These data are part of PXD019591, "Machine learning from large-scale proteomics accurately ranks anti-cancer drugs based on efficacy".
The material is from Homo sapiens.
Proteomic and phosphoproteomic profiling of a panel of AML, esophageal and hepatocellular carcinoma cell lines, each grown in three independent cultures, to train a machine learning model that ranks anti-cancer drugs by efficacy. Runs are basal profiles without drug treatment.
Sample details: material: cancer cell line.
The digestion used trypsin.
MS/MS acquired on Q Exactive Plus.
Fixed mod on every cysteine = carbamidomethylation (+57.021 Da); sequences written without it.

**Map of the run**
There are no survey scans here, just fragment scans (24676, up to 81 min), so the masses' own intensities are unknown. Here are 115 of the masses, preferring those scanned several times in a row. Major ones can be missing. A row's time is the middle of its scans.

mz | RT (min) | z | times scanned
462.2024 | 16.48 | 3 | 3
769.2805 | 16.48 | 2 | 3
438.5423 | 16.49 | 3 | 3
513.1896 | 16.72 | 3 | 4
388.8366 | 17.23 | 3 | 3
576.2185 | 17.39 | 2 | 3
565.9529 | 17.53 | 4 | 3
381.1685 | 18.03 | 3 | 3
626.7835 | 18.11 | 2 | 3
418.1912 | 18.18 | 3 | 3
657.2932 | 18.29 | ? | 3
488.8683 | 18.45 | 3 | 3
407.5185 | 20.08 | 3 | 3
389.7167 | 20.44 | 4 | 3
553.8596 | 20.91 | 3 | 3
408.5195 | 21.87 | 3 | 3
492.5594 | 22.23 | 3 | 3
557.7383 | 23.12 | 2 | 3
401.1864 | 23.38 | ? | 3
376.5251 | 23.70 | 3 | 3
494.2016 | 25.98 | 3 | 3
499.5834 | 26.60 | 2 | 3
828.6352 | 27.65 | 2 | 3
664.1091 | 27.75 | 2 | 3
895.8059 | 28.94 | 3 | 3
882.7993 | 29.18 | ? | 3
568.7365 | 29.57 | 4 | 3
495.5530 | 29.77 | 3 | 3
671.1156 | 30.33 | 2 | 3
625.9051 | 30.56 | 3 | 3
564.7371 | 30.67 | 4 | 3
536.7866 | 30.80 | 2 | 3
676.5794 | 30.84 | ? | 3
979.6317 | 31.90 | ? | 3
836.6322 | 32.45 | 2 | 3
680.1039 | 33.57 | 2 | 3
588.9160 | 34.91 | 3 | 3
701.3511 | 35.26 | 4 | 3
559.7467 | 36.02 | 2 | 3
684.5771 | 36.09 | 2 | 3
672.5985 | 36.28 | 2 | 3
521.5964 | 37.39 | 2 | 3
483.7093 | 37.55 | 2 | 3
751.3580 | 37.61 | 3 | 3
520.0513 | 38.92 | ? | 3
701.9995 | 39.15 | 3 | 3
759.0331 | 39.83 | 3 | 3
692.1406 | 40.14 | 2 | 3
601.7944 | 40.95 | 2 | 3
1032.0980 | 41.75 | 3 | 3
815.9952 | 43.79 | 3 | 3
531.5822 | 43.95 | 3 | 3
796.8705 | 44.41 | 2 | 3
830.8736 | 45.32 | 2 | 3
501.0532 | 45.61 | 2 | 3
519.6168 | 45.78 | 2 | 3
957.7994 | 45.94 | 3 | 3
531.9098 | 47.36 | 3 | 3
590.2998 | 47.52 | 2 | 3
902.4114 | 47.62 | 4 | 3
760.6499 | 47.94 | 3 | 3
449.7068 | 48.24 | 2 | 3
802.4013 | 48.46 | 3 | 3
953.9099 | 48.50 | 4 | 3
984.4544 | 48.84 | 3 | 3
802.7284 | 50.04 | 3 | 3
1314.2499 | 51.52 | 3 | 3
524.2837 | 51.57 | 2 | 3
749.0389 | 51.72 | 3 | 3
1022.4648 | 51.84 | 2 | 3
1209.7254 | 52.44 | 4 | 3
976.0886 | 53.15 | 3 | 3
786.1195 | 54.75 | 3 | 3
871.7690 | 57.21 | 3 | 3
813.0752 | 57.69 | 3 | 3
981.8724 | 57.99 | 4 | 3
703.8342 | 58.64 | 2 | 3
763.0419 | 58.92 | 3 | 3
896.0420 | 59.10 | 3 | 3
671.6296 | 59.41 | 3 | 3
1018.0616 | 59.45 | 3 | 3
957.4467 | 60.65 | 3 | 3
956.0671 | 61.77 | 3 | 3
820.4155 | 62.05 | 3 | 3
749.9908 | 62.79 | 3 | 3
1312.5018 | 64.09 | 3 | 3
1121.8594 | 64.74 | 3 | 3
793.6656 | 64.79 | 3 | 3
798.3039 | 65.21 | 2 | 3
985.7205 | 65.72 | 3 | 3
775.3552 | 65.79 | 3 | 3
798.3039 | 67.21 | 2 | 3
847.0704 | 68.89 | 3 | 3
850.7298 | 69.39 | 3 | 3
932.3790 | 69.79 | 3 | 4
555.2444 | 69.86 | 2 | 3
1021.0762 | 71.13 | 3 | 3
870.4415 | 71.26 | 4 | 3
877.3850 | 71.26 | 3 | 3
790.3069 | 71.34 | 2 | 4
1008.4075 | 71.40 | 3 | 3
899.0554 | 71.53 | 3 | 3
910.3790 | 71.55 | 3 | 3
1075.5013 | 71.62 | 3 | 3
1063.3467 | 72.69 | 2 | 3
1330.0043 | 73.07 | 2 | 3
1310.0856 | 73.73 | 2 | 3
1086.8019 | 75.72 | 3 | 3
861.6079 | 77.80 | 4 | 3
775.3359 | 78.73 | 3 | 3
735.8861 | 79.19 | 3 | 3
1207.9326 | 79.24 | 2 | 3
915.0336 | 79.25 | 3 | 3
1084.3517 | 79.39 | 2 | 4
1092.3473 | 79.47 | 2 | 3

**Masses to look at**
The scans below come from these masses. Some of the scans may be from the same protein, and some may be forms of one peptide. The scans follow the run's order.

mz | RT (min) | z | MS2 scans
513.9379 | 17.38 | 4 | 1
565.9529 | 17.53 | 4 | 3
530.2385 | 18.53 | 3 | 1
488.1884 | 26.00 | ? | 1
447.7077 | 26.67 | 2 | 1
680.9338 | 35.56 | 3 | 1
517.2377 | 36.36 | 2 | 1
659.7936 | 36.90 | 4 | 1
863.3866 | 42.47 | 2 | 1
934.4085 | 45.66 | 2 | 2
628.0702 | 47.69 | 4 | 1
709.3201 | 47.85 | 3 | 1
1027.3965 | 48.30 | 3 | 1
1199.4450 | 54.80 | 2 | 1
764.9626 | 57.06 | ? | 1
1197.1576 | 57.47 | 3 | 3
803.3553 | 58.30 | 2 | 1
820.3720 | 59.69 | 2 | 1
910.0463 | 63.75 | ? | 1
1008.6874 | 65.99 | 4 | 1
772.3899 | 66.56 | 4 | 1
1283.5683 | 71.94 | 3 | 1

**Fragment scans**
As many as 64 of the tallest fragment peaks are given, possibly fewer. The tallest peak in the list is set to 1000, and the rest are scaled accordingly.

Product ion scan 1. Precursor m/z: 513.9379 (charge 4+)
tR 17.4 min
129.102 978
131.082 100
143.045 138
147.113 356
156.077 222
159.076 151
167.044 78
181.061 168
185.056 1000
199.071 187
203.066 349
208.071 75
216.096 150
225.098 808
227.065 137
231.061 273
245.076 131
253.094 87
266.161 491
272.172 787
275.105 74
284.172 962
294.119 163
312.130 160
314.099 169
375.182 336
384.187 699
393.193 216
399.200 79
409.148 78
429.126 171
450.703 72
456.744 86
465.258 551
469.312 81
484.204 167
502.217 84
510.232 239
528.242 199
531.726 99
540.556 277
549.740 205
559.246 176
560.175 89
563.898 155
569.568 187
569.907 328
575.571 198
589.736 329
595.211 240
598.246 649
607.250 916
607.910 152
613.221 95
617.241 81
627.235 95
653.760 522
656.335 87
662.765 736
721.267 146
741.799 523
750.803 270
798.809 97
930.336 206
Best match: DDSHSAEDS(+79.97)EDEKEDHK
Match confidence: very high
Identified fragments:
ion	m/z
y1-H2O	129.102
y1	147.113
a2	203.066
b2	231.061
y2-H2O	266.161
y2	284.172
internal SHS-H2O	294.119
internal SHS	312.130
y6-H2O^2	384.187
y6^2	393.193
y3	399.200
y7^2	450.703
internal EDEK	502.217
y4-H2O	510.232
y4	528.242
y9-H3PO4^2	549.740
b6-H2O	595.211
y10-H3PO4^2	607.250
b6	613.221
y5	656.335
y13-H3PO4^2	750.803

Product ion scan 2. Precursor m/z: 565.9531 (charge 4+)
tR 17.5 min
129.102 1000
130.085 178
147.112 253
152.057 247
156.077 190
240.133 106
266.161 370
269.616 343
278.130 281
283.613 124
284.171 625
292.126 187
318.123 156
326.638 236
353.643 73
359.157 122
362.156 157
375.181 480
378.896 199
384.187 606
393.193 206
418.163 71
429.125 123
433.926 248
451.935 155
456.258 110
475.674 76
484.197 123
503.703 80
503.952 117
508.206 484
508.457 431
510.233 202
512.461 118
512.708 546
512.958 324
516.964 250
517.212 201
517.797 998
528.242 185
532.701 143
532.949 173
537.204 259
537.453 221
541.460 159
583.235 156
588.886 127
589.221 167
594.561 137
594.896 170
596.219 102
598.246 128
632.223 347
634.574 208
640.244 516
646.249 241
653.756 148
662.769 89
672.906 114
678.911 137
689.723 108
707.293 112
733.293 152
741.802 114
Relative to scan 1, the neutral mass is about 208.06 Da heavier. The peaks in common include that scan's y1, y2, y4 and y6^2.
Best match: KDDSHS(+79.97)AEDS(+79.97)EDEKEDHK
Match confidence: moderate
Competing matches: KDDS(+79.97)HSAEDS(+79.97)EDEKEDHK, very low
Identified fragments, taking the likeliest candidate:
ion	m/z
y1-H2O	129.102
y1-NH3	130.085
y1	147.112
y2-H2O	266.161
b5-NH3^2	283.613
y2	284.171
b5^2	292.126
b6-H3PO4^2	326.638
b3	359.157
b7-H3PO4^2	362.156
y6-H2O^2	384.187
y6^2	393.193
b8^2	475.674
b9-H3PO4^2	484.197
y4-H2O	510.233
y4	528.242
prec-H3PO4^4	541.460
b12-H3PO4^2	689.723
y12-H3PO4^2	707.293

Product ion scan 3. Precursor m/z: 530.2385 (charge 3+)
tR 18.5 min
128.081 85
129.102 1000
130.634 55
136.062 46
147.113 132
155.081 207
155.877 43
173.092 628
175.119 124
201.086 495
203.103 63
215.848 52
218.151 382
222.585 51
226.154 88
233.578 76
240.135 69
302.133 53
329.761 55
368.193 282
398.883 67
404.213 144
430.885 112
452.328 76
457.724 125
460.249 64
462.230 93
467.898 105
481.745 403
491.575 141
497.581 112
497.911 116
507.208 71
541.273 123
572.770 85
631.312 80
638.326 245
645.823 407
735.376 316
Best match: AETEKQS(+79.97)PPHGEAK
Match confidence: very high
Identified fragments:
ion	m/z
y1-H2O	129.102
y1	147.113
a2	173.092
b2	201.086
y2	218.151
b3	302.133
y7^2	368.193
y4	404.213
prec-H3PO4^3	497.581
prec-H3PO4^3 13C	497.911
y9-NH3^2	507.208
y5	541.273
b11-H3PO4^2	572.770
y6	638.326
y12-H3PO4^2	645.823
y7	735.376

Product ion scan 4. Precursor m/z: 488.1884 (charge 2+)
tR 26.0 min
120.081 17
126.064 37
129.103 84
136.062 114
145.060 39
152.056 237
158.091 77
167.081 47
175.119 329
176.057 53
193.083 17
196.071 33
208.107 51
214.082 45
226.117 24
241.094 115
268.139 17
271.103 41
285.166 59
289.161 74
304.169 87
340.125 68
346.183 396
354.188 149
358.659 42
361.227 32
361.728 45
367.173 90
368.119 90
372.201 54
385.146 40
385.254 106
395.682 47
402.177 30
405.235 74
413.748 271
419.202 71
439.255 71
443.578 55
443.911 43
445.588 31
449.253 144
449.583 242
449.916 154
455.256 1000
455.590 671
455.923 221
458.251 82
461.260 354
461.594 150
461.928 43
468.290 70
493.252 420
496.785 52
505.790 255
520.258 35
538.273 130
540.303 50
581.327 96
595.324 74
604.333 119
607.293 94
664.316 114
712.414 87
Best match: SGS(+79.97)GNFGGGR
Match confidence: very high
Identified fragments:
ion	m/z
Imm-F	120.081
b2	145.060
y1-NH3	158.091
y1	175.119
b3-H3PO4	214.082
b4-H3PO4	271.103
y3	289.161
y4	346.183
y8-H3PO4^2	367.173
b5-H3PO4	385.146
y9-H3PO4^2	395.682
y5	493.252
y6	607.293
y7	664.316

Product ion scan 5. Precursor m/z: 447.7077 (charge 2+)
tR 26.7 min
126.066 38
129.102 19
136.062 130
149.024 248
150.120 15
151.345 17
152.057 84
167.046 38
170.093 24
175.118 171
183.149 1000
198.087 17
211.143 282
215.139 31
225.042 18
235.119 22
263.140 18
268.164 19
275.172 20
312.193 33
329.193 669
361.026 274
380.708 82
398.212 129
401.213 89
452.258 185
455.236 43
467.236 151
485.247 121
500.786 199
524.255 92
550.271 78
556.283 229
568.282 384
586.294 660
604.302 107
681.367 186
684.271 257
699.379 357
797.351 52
Best match: PLTSS(+79.97)PGR
Match confidence: high
Identified fragments:
ion	m/z
y1	175.118
a2	183.149
b2	211.143
internal LT	215.139
b3	312.193
y3	329.193
y4-H3PO4	398.212
y5-H3PO4	485.247
y6-H3PO4	586.294
y6	684.271
y7-H3PO4	699.379
y7	797.351

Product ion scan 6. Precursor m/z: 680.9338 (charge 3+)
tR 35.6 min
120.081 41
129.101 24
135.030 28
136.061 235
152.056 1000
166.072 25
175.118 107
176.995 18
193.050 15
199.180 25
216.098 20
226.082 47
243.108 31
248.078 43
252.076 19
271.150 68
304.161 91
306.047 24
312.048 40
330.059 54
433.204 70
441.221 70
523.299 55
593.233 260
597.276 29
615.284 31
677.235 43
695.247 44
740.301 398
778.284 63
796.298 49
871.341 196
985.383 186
Best match: RNS(+79.97)TSSTNQNMFCEER
Match confidence: low
Competing matches: RNST(+79.97)SSTNQNMFCEER, very low; RNSTS(+79.97)STNQNMFCEER, very low; RNSTSS(+79.97)TNQNMFCEER, very low
Identified fragments, taking the likeliest candidate:
ion	m/z
Imm-F	120.081
y1	175.118
internal TN	216.098
internal NQ	243.108
b2	271.150
y2	304.161
y3	433.204
b4-H3PO4	441.221
y4	593.233
b6-H3PO4	615.284
b6-H2O	695.247
y5	740.301
b7-H2O	796.298
y6	871.341
y7	985.383

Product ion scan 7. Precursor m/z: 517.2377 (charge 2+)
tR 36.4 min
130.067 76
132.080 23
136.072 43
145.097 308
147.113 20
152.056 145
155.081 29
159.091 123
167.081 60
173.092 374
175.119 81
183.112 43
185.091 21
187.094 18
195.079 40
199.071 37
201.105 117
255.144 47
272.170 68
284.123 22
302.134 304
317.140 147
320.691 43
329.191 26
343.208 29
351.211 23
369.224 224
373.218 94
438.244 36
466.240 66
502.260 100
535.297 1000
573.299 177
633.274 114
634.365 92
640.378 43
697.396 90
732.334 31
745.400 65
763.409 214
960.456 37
Best match: unknown

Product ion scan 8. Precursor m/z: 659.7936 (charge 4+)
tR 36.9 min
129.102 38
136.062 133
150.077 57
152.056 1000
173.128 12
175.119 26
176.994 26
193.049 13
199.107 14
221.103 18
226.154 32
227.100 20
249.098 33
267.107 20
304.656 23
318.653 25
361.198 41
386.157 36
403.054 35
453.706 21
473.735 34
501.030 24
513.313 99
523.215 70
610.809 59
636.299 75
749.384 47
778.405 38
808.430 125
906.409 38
Best match: (-17.03)-QHHHLLQS(+79.97)PVSHHEPES(+79.97)PQLR
Match confidence: high
Identified fragments:
ion	m/z
y1	175.119
a2	221.103
b2	249.098
b5^2	318.653
b3	386.157
y7^2	453.706
b8-H3PO4^2	473.735
y4	513.313
b4	523.215
b5	636.299
b6	749.384
y7-H3PO4	808.430
y7	906.409

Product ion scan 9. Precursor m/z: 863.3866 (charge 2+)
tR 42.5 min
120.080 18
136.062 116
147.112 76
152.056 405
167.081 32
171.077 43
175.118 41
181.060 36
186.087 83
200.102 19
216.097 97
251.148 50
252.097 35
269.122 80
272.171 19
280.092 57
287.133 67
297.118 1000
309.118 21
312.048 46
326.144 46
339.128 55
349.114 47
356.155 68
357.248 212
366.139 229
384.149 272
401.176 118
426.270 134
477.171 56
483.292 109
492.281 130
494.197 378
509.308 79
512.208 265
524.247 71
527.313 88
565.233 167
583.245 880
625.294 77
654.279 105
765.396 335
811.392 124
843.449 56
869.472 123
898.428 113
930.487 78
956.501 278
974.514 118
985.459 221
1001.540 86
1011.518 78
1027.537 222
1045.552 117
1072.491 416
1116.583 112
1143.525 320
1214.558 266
Best match: (-17.03)-QGQSQAASSSSVTS(+79.97)PIK
Match confidence: very high
Identified fragments:
ion	m/z
y1	147.112
internal GQ	186.087
internal QA	200.102
internal QS	216.097
a3	269.122
b3-NH3	280.092
internal SQA	287.133
b3	297.118
a4	356.155
y3	357.248
b4-H2O	366.139
b4	384.149
internal GQSQ	401.176
y4-H3PO4	426.270
b5-H2O	494.197
b5	512.208
y4	524.247
y5-H3PO4	527.313
b6-H2O	565.233
b6	583.245
y5	625.294
b7	654.279
y7	811.392
y8	898.428
y10-H3PO4	974.514
y9	985.459
y11-H3PO4	1045.552
y10	1072.491
y12-H3PO4	1116.583
y11	1143.525
y12	1214.558

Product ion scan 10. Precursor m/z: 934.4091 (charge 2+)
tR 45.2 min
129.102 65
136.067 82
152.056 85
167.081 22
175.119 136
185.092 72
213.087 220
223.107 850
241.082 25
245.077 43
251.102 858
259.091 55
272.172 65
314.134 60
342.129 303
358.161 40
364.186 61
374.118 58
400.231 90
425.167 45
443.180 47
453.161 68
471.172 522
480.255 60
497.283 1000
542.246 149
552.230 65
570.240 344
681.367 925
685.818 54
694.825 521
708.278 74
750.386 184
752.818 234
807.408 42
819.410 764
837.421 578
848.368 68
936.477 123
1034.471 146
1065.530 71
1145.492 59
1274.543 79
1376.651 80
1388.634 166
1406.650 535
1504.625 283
Best match: SYIPDEEVSS(+79.97)PSPPQR
Match confidence: very high
Identified fragments:
ion	m/z
internal PS-H2O	167.081
y1	175.119
internal PS	185.092
internal PD	213.087
a2	223.107
internal EE-H2O	241.082
internal DE	245.077
b2	251.102
internal EE	259.091
internal PDE	342.129
internal EEV	358.161
b3	364.186
internal DEE	374.118
y3	400.231
internal PDEE	471.172
y4-NH3	480.255
y4	497.283
internal PDEEV	570.240
y6	681.367
y7-H3PO4	750.386
y13^2	752.818
y8-H3PO4	837.421
y7	848.368
y9	1034.471
y10-H3PO4	1065.530
y10-H2O	1145.492
y11-H2O	1274.543
y13-H3PO4	1406.650
y13	1504.625

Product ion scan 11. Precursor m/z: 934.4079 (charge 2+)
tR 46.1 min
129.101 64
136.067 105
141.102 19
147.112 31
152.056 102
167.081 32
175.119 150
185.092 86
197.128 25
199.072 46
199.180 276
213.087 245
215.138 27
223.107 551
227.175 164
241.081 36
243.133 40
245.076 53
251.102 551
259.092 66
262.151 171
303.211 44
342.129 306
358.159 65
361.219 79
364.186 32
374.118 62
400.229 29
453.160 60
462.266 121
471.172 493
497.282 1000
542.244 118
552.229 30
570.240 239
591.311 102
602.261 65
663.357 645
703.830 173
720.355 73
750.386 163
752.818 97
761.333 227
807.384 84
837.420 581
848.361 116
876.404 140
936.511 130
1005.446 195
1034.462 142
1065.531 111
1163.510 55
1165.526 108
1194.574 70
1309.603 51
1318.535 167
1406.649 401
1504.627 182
Same precursor as scan 10. A modification may sit on another residue here, which would move the fragments between the two sites. Shared peaks include that scan's b3, y1, y3, y4, y7, y9, y13 and y13^2.
Best match: SYIPDEEVSSPS(+79.97)PPQR
Match confidence: very high
Identified fragments:
ion	m/z
internal SP-H2O	167.081
y1	175.119
internal SP	185.092
internal PD	213.087
a2	223.107
internal EE-H2O	241.081
internal DE	245.076
b2	251.102
internal EE	259.092
internal PDE	342.129
internal EEV	358.159
b3	364.186
internal DEE	374.118
y3	400.229
internal PDEE	471.172
y4	497.282
internal PDEEV	570.240
y6-H3PO4	663.357
y13-H3PO4^2	703.830
y7-H3PO4	750.386
y13^2	752.818
y6	761.333
y8-H3PO4	837.420
y7	848.361
y9	1034.462
y10-H3PO4	1065.531
y10	1163.510
y11-H3PO4	1194.574
y12-H3PO4	1309.603
y13-H3PO4	1406.649
y13	1504.627

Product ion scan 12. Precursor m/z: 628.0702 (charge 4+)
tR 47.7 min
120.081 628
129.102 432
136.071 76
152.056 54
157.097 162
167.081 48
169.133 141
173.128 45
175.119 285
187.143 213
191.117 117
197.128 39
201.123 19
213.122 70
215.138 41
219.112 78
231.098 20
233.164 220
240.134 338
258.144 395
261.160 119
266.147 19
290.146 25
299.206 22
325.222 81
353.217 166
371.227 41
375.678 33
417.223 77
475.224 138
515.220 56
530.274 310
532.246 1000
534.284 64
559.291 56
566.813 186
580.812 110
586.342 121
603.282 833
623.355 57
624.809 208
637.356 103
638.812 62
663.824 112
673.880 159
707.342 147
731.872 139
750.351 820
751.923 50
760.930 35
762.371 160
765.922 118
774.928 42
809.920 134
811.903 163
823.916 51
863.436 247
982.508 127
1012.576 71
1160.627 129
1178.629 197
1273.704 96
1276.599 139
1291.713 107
Best match: GVTIPYRPKPSSS(+79.97)PVIFAGGQDR
Match confidence: low
Competing matches: GVTIPYRPKPS(+79.97)SSPVIFAGGQDR, very low; GVTIPYRPKPSS(+79.97)SPVIFAGGQDR, very low
Identified fragments, taking the likeliest candidate:
ion	m/z
Imm-F	120.081
a2	129.102
b2	157.097
internal PV-CO	169.133
internal VT-CO	173.128
y1	175.119
internal TI-CO	187.143
internal FA-CO	191.117
internal PV	197.128
internal VT	201.123
internal TI	215.138
internal FA	219.112
internal IF-CO	233.164
b3-H2O	240.134
b3	258.144
internal IF	261.160
y2	290.146
b4-H2O	353.217
b4	371.227
y7^2	375.678
internal PYR	417.223
y4	475.224
y5-NH3	515.220
y5	532.246
y6	603.282
y7	750.351
b15-H3PO4^2	774.928
b15^2	823.916
y8	863.436

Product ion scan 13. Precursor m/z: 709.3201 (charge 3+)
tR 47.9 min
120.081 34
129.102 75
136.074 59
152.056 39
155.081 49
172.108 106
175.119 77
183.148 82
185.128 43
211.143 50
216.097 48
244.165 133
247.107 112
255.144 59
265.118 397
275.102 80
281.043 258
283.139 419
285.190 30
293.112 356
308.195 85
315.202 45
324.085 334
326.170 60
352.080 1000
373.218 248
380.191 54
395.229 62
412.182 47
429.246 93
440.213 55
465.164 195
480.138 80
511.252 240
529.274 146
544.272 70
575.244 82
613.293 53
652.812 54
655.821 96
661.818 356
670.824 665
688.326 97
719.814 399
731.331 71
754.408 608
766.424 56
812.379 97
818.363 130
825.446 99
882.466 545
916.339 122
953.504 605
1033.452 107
Best match: EYIPGQPPLSQSSDSS(+79.97)PTR
Match confidence: low
Competing matches: EYIPGQPPLSQSSDS(+79.97)SPTR, very low
Identified fragments, taking the likeliest candidate:
ion	m/z
Imm-Y	136.074
y1	175.119
a2	265.118
b2-H2O	275.102
internal PGQ	283.139
b2	293.112
internal PPL	308.195
y3	373.218
internal PGQP	380.191
internal PPLS	395.229
y5-H3PO4	529.274
y13-H3PO4^2	670.824
b6	688.326
y13^2	719.814
y7-H3PO4	731.331
y8-H3PO4	818.363
y8	916.339
y10-H3PO4	1033.452

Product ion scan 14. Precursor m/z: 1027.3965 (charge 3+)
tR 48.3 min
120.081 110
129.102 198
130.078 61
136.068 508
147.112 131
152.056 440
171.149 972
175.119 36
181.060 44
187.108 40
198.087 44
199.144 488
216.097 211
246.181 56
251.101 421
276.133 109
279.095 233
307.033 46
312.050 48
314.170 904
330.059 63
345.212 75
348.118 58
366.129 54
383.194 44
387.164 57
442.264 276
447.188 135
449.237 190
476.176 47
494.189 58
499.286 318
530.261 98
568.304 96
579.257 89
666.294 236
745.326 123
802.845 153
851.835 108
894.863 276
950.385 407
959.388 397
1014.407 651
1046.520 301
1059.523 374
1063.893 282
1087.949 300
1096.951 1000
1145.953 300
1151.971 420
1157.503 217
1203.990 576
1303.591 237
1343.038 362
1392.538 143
Best match: VVDYSQFQES(+79.97)DDADEDYGRDS(+79.97)GPPTK
Match confidence: moderate
Competing matches: VVDYS(+79.97)QFQESDDADEDYGRDS(+79.97)GPPTK, very low; VVDY(+79.97)SQFQESDDADEDYGRDS(+79.97)GPPTK, very low
Identified fragments, taking the likeliest candidate:
ion	m/z
Imm-F	120.081
y1-H2O	129.102
y1	147.112
a2	171.149
b2	199.144
b3	314.170
y3	345.212
internal DYS-H2O	348.118
internal DYS	366.129
y4	442.264
internal DYSQ	494.189
y5	499.286
y10-H3PO4^2	530.261
y6-H3PO4	568.304
y10^2	579.257
y14-H3PO4^2	745.326
y15-H3PO4^2	802.845
y15^2	851.835
y10-H3PO4	1059.523
y10	1157.503
y12-H3PO4	1303.591
y24-H3PO4^2	1392.538

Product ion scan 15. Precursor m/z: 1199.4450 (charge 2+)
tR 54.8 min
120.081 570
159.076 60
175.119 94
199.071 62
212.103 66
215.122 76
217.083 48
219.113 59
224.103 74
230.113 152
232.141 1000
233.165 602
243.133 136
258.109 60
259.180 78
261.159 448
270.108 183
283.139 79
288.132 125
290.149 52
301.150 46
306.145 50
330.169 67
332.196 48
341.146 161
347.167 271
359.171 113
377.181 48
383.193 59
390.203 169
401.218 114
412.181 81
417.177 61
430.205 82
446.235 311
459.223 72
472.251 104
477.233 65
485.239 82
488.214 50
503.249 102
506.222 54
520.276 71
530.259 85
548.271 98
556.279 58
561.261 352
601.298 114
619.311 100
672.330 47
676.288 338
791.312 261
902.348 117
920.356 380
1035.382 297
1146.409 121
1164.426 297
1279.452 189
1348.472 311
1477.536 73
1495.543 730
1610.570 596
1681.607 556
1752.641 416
Best match: FLESAAADFS(+79.97)DEDEDDDVDGR
Match confidence: very high
Identified fragments:
ion	m/z
Imm-F	120.081
internal SA	159.076
y1	175.119
internal ES-H2O	199.071
internal SAA-H2O	212.103
internal ES	217.083
internal SAA	230.113
y2	232.141
a2	233.165
internal LE	243.133
internal AAD	258.109
b2	261.159
internal SAAA	301.150
y3	347.167
b3	390.203
y4	446.235
b4-H2O	459.223
b4	477.233
a5	520.276
b5-H2O	530.259
b5	548.271
y5	561.261
b6-H2O	601.298
b6	619.311
b7-H2O	672.330
y6	676.288
y7	791.312
y8-H2O	902.348
y8	920.356
y9	1035.382
y10-H2O	1146.409
y10	1164.426
y11	1279.452
y12-H3PO4	1348.472
y13-H3PO4	1495.543
y14-H3PO4	1610.570
y15-H3PO4	1681.607
y16-H3PO4	1752.641

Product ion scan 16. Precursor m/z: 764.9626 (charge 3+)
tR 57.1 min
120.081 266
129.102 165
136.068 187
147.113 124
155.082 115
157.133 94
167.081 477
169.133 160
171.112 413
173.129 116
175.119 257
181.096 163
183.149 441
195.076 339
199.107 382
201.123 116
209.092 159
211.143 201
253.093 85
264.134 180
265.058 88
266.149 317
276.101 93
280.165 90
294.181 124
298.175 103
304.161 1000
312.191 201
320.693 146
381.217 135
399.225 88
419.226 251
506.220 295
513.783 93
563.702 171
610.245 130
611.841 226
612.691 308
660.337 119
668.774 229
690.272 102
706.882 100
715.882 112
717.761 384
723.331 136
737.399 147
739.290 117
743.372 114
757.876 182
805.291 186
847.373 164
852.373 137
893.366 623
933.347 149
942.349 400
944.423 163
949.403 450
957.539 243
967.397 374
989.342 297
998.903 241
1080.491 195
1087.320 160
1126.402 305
Best match: TPLSFTNPLHS(+79.97)DDS(+79.97)DSDER
Match confidence: very high
Identified fragments:
ion	m/z
Imm-F	120.081
a2	171.112
y1	175.119
b2-H2O	181.096
b2	199.107
internal PLS-H2O	280.165
b3-H2O	294.181
internal PLS	298.175
y2	304.161
b3	312.191
b4-H2O	381.217
b4	399.225
y4	506.220
y10-H3PO4^2	612.691
internal PLSFTN	660.337
y6-H3PO4	690.272
y12-H3PO4^2	717.761
b7-H2O	743.372
y7-H3PO4	805.291
y16-H3PO4^2	942.349
y17-H3PO4^2	998.903
y9-H3PO4	1087.320

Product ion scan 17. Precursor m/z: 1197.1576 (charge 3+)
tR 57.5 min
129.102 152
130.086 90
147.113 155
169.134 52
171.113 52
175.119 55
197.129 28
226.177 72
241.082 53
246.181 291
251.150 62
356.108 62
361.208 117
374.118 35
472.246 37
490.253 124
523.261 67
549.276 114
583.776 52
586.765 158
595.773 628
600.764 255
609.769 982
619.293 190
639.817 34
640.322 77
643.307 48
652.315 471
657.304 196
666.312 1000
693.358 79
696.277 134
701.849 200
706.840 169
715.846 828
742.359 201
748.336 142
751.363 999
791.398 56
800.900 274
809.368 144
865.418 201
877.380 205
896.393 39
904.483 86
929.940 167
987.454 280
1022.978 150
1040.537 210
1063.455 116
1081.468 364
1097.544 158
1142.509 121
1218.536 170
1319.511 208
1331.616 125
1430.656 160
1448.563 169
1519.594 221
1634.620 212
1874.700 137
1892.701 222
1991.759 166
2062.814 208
Best match: QYPKHDDDMSSSGS(+79.97)DTDQGCSDSPNVLHTSIK with an M+1 precursor
Match confidence: very low
Identified fragments:
ion	m/z
y1-H2O	129.102
y1-NH3	130.086
y1	147.113
b12^2	696.277
b6-H2O	751.363
y17^2	929.940
y18^2	987.454
b13	1448.563

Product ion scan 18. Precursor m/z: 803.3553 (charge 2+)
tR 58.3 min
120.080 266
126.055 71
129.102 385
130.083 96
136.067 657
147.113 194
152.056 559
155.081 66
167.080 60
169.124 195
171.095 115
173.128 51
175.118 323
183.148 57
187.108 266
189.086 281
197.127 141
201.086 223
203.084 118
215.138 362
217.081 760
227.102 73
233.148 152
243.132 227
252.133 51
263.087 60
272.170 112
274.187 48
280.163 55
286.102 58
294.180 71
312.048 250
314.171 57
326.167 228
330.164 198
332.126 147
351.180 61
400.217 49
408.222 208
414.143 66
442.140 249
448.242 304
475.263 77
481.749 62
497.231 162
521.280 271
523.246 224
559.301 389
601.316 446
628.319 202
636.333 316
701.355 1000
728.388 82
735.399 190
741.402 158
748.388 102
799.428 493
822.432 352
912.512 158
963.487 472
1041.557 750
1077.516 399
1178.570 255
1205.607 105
Best match: SELTDS(+79.97)ASVLDNFK
Match confidence: high
Identified fragments:
ion	m/z
Imm-F	120.080
y1-H2O	129.102
y1	147.113
a2	189.086
b2	217.081
y2	294.180
b3	330.164
y3	408.222
y9-H3PO4^2	481.749
y4	523.246
y5	636.333
y6	735.399
y7	822.432
y10-H3PO4	1077.516
y11-H3PO4	1178.570

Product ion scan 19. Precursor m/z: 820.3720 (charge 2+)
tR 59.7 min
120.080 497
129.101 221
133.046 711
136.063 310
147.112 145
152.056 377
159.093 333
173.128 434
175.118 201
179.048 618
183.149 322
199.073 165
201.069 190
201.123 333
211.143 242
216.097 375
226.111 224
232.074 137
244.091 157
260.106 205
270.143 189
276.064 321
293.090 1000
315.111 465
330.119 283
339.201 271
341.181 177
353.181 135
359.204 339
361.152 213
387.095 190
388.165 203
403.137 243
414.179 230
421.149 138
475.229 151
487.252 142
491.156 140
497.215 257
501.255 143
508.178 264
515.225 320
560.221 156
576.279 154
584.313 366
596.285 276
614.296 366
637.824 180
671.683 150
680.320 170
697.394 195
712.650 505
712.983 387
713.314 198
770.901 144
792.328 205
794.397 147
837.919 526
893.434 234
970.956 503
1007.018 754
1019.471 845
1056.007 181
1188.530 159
Best match: SLCATVMQQLSQNC
Match confidence: high
Identified fragments:
ion	m/z
a2	173.128
y1	179.048
b2	201.123
y2-NH3	276.064
y2	293.090
b3	361.152
internal MQQ	388.165
y3-H2O	403.137
b4-H2O	414.179
y3	421.149
y4-NH3	491.156
y4	508.178
b5-H2O	515.225
b6-H2O	614.296
b9	1019.471

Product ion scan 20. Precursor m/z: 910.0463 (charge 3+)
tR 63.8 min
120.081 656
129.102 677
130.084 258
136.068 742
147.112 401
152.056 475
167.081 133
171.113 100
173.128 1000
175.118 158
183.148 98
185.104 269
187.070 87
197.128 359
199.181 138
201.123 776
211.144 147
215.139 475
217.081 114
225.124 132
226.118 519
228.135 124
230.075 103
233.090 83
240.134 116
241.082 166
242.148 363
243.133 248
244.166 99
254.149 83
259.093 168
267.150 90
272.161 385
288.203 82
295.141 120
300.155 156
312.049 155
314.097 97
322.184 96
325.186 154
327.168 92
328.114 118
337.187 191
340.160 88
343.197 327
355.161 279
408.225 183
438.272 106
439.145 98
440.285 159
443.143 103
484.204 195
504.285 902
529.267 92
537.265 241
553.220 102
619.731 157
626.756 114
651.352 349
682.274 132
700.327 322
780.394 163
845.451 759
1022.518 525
Best match: KELS(+79.97)EES(+79.97)EDEELQLEEFPM(+15.99)LK
Match confidence: high
Identified fragments:
ion	m/z
Imm-F	120.081
y1-H2O	129.102
y1-NH3	130.084
y1	147.112
b2-H2O	240.134
y4-CH4SO	440.285
y4	504.285
b10-H3PO4^2	619.731
y5	651.352
y6	780.394
y8	1022.518

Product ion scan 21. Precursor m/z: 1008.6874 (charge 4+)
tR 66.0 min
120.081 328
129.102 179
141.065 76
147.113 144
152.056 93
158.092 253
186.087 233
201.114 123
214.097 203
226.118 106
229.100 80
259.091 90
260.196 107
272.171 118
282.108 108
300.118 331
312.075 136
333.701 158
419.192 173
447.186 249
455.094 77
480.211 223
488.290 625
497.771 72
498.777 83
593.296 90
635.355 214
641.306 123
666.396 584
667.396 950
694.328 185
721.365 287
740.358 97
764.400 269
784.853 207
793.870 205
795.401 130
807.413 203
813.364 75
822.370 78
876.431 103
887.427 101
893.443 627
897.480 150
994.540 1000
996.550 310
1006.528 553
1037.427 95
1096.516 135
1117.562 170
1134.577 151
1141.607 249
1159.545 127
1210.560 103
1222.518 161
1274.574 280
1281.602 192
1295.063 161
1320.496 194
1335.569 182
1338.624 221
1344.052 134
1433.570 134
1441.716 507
Best match: NAS(+79.97)ASFQELEDKKELS(+79.97)EESEDEELQLEEFPMLK
Match confidence: very low
Competing matches: NASAS(+79.97)FQELEDKKELS(+79.97)EESEDEELQLEEFPMLK, very low; NAS(+79.97)AS(+79.97)FQELEDKKELSEESEDEELQLEEFPMLK, very low; NAS(+79.97)ASFQELEDKKELSEES(+79.97)EDEELQLEEFPMLK, very low
Identified fragments, taking the likeliest candidate:
ion	m/z
Imm-F	120.081
y1-H2O	129.102
y1	147.113
a2	158.092
b2	186.087
y2	260.196
y4	488.290
y5	635.355
y6	764.400
y7	893.443
y8	1006.528
y9-NH3	1117.562
y9	1134.577
b23-H3PO4^2	1344.052

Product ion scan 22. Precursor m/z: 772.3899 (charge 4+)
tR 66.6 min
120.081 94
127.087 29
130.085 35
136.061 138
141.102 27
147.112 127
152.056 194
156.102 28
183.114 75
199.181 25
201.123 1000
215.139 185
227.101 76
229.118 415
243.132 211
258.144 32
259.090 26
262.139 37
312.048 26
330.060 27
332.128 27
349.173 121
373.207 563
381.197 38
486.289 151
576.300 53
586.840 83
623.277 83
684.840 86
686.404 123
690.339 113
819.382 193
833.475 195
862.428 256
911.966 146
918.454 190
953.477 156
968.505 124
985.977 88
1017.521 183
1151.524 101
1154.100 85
Best match: DLIDEGHAATQLVNQLHDVVVENNLSDK
Match confidence: very high
Identified fragments:
ion	m/z
y1-NH3	130.085
y1	147.112
a2	201.123
b2	229.118
y2	262.139
y3	349.173
y5	576.300
y12^2	684.840
y6	690.339
y7	819.382
y15^2	862.428
y16^2	911.966
y8	918.454
y26^3	953.477
y17^2	968.505
b18^2	985.977
y9	1017.521
b11	1151.524
y21^2	1154.100

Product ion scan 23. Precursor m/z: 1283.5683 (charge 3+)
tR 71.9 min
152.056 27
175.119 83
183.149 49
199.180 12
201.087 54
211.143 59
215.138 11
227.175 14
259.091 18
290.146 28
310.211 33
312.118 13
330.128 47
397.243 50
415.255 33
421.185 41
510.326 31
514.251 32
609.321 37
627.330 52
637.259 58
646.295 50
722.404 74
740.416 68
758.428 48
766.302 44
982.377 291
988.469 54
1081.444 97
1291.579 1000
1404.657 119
Best match: LLSTITEPTS(+79.97)GGSCDASLAEEASSLPLVSEESEMDR
Match confidence: very low
Competing matches: LLSTITEPTSGGS(+79.97)CDASLAEEASSLPLVSEESEMDR, very low; LLSTITEPTSGGSCDAS(+79.97)LAEEASSLPLVSEESEMDR, very low; LLSTITEPTSGGSCDASLAEEAS(+79.97)SLPLVSEESEMDR, very low
Identified fragments, taking the likeliest candidate:
ion	m/z
y1	175.119
internal LP-CO	183.149
a2	199.180
internal AE	201.087
internal LP	211.143
internal TI	215.138
b2	227.175
internal EE	259.091
y2	290.146
internal PLV	310.211
internal AEE-H2O	312.118
internal AEE	330.128
b4-H2O	397.243
b4	415.255
y3	421.185
b5-H2O	510.326
y5	637.259
y11^2	646.295
b7-H2O	740.416
b7	758.428
y6	766.302
y8	982.377
y9	1081.444
y11	1291.579
y12	1404.657

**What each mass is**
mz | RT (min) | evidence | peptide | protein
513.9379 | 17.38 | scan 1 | DDSHSAEDS(+79.97)EDEKEDHK | NUCKS1
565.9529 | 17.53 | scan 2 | KDDSHS(+79.97)AEDS(+79.97)EDEKEDHK (site uncertain) | NUCKS1
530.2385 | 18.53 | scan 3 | AETEKQS(+79.97)PPHGEAK | ARFGEF1
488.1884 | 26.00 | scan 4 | SGS(+79.97)GNFGGGR | HNRNPA1 (or a close relative)
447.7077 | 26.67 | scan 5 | PLTSS(+79.97)PGR | MCM2
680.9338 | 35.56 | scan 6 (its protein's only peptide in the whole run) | RNS(+79.97)TSSTNQNMFCEER (site uncertain) | DEPDC5 (rests on one peptide)
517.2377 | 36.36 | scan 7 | unknown | -
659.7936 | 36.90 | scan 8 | (-17.03)-QHHHLLQS(+79.97)PVSHHEPES(+79.97)PQLR | ARFGEF1
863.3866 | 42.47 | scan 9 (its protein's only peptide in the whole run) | (-17.03)-QGQSQAASSSSVTS(+79.97)PIK | CCNT2 (rests on one peptide)
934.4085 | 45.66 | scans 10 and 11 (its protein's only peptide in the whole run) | SYIPDEEVSSPS(+79.97)PPQR | IGF2BP2 (rests on one peptide)
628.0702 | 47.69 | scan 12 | GVTIPYRPKPSSS(+79.97)PVIFAGGQDR (site uncertain) | PCBP2
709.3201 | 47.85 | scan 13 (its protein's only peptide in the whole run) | EYIPGQPPLSQSSDSS(+79.97)PTR (site uncertain) | EPRS1 (rests on one peptide)
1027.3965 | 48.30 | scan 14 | VVDYSQFQES(+79.97)DDADEDYGRDS(+79.97)GPPTK (site uncertain) | NUCKS1
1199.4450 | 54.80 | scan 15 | FLESAAADFS(+79.97)DEDEDDDVDGR | STRN
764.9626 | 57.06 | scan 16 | TPLSFTNPLHS(+79.97)DDS(+79.97)DSDER | PTPN12
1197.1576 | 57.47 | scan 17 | QYPKHDDDMSSSGS(+79.97)DTDQGCSDSPNVLHTSIK with an M+1 precursor (only a guess) | -
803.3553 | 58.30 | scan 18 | SELTDS(+79.97)ASVLDNFK | STRN
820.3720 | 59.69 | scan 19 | SLCATVMQQLSQNC | RFC4
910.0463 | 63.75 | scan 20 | KELS(+79.97)EES(+79.97)EDEELQLEEFPM(+15.99)LK | DNAJC2
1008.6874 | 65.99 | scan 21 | NAS(+79.97)ASFQELEDKKELS(+79.97)EESEDEELQLEEFPMLK (only a guess) | DNAJC2, if the peptide is right
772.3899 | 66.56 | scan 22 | DLIDEGHAATQLVNQLHDVVVENNLSDK | RFC4
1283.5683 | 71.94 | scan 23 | LLSTITEPTS(+79.97)GGSCDASLAEEASSLPLVSEESEMDR (only a guess) | PREX1, if the peptide is right

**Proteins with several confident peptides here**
- Scans 1, 2 and 14: 3 peptides of Nuclear ubiquitous casein and cyclin-dependent kinase substrate 1 (NUCKS1, Q9H1E3). These scans cover residues 10-35 and 70-87 of its 243 residues.
- Scans 3 and 8: 2 peptides of Brefeldin A-inhibited guanine nucleotide-exchange protein 1 (ARFGEF1, Q9Y6D6). These scans cover residues 46-59 and 227-247 of its 1849 residues.
- Scans 15 and 18: 2 peptides of Striatin (STRN, O43815). These scans cover residues 222-256 of its 780 residues.
- Scans 19 and 22: 2 peptides of Replication factor C subunit 4 (RFC4, P35249). These scans cover residues 295-322 and 350-363 of its 363 residues.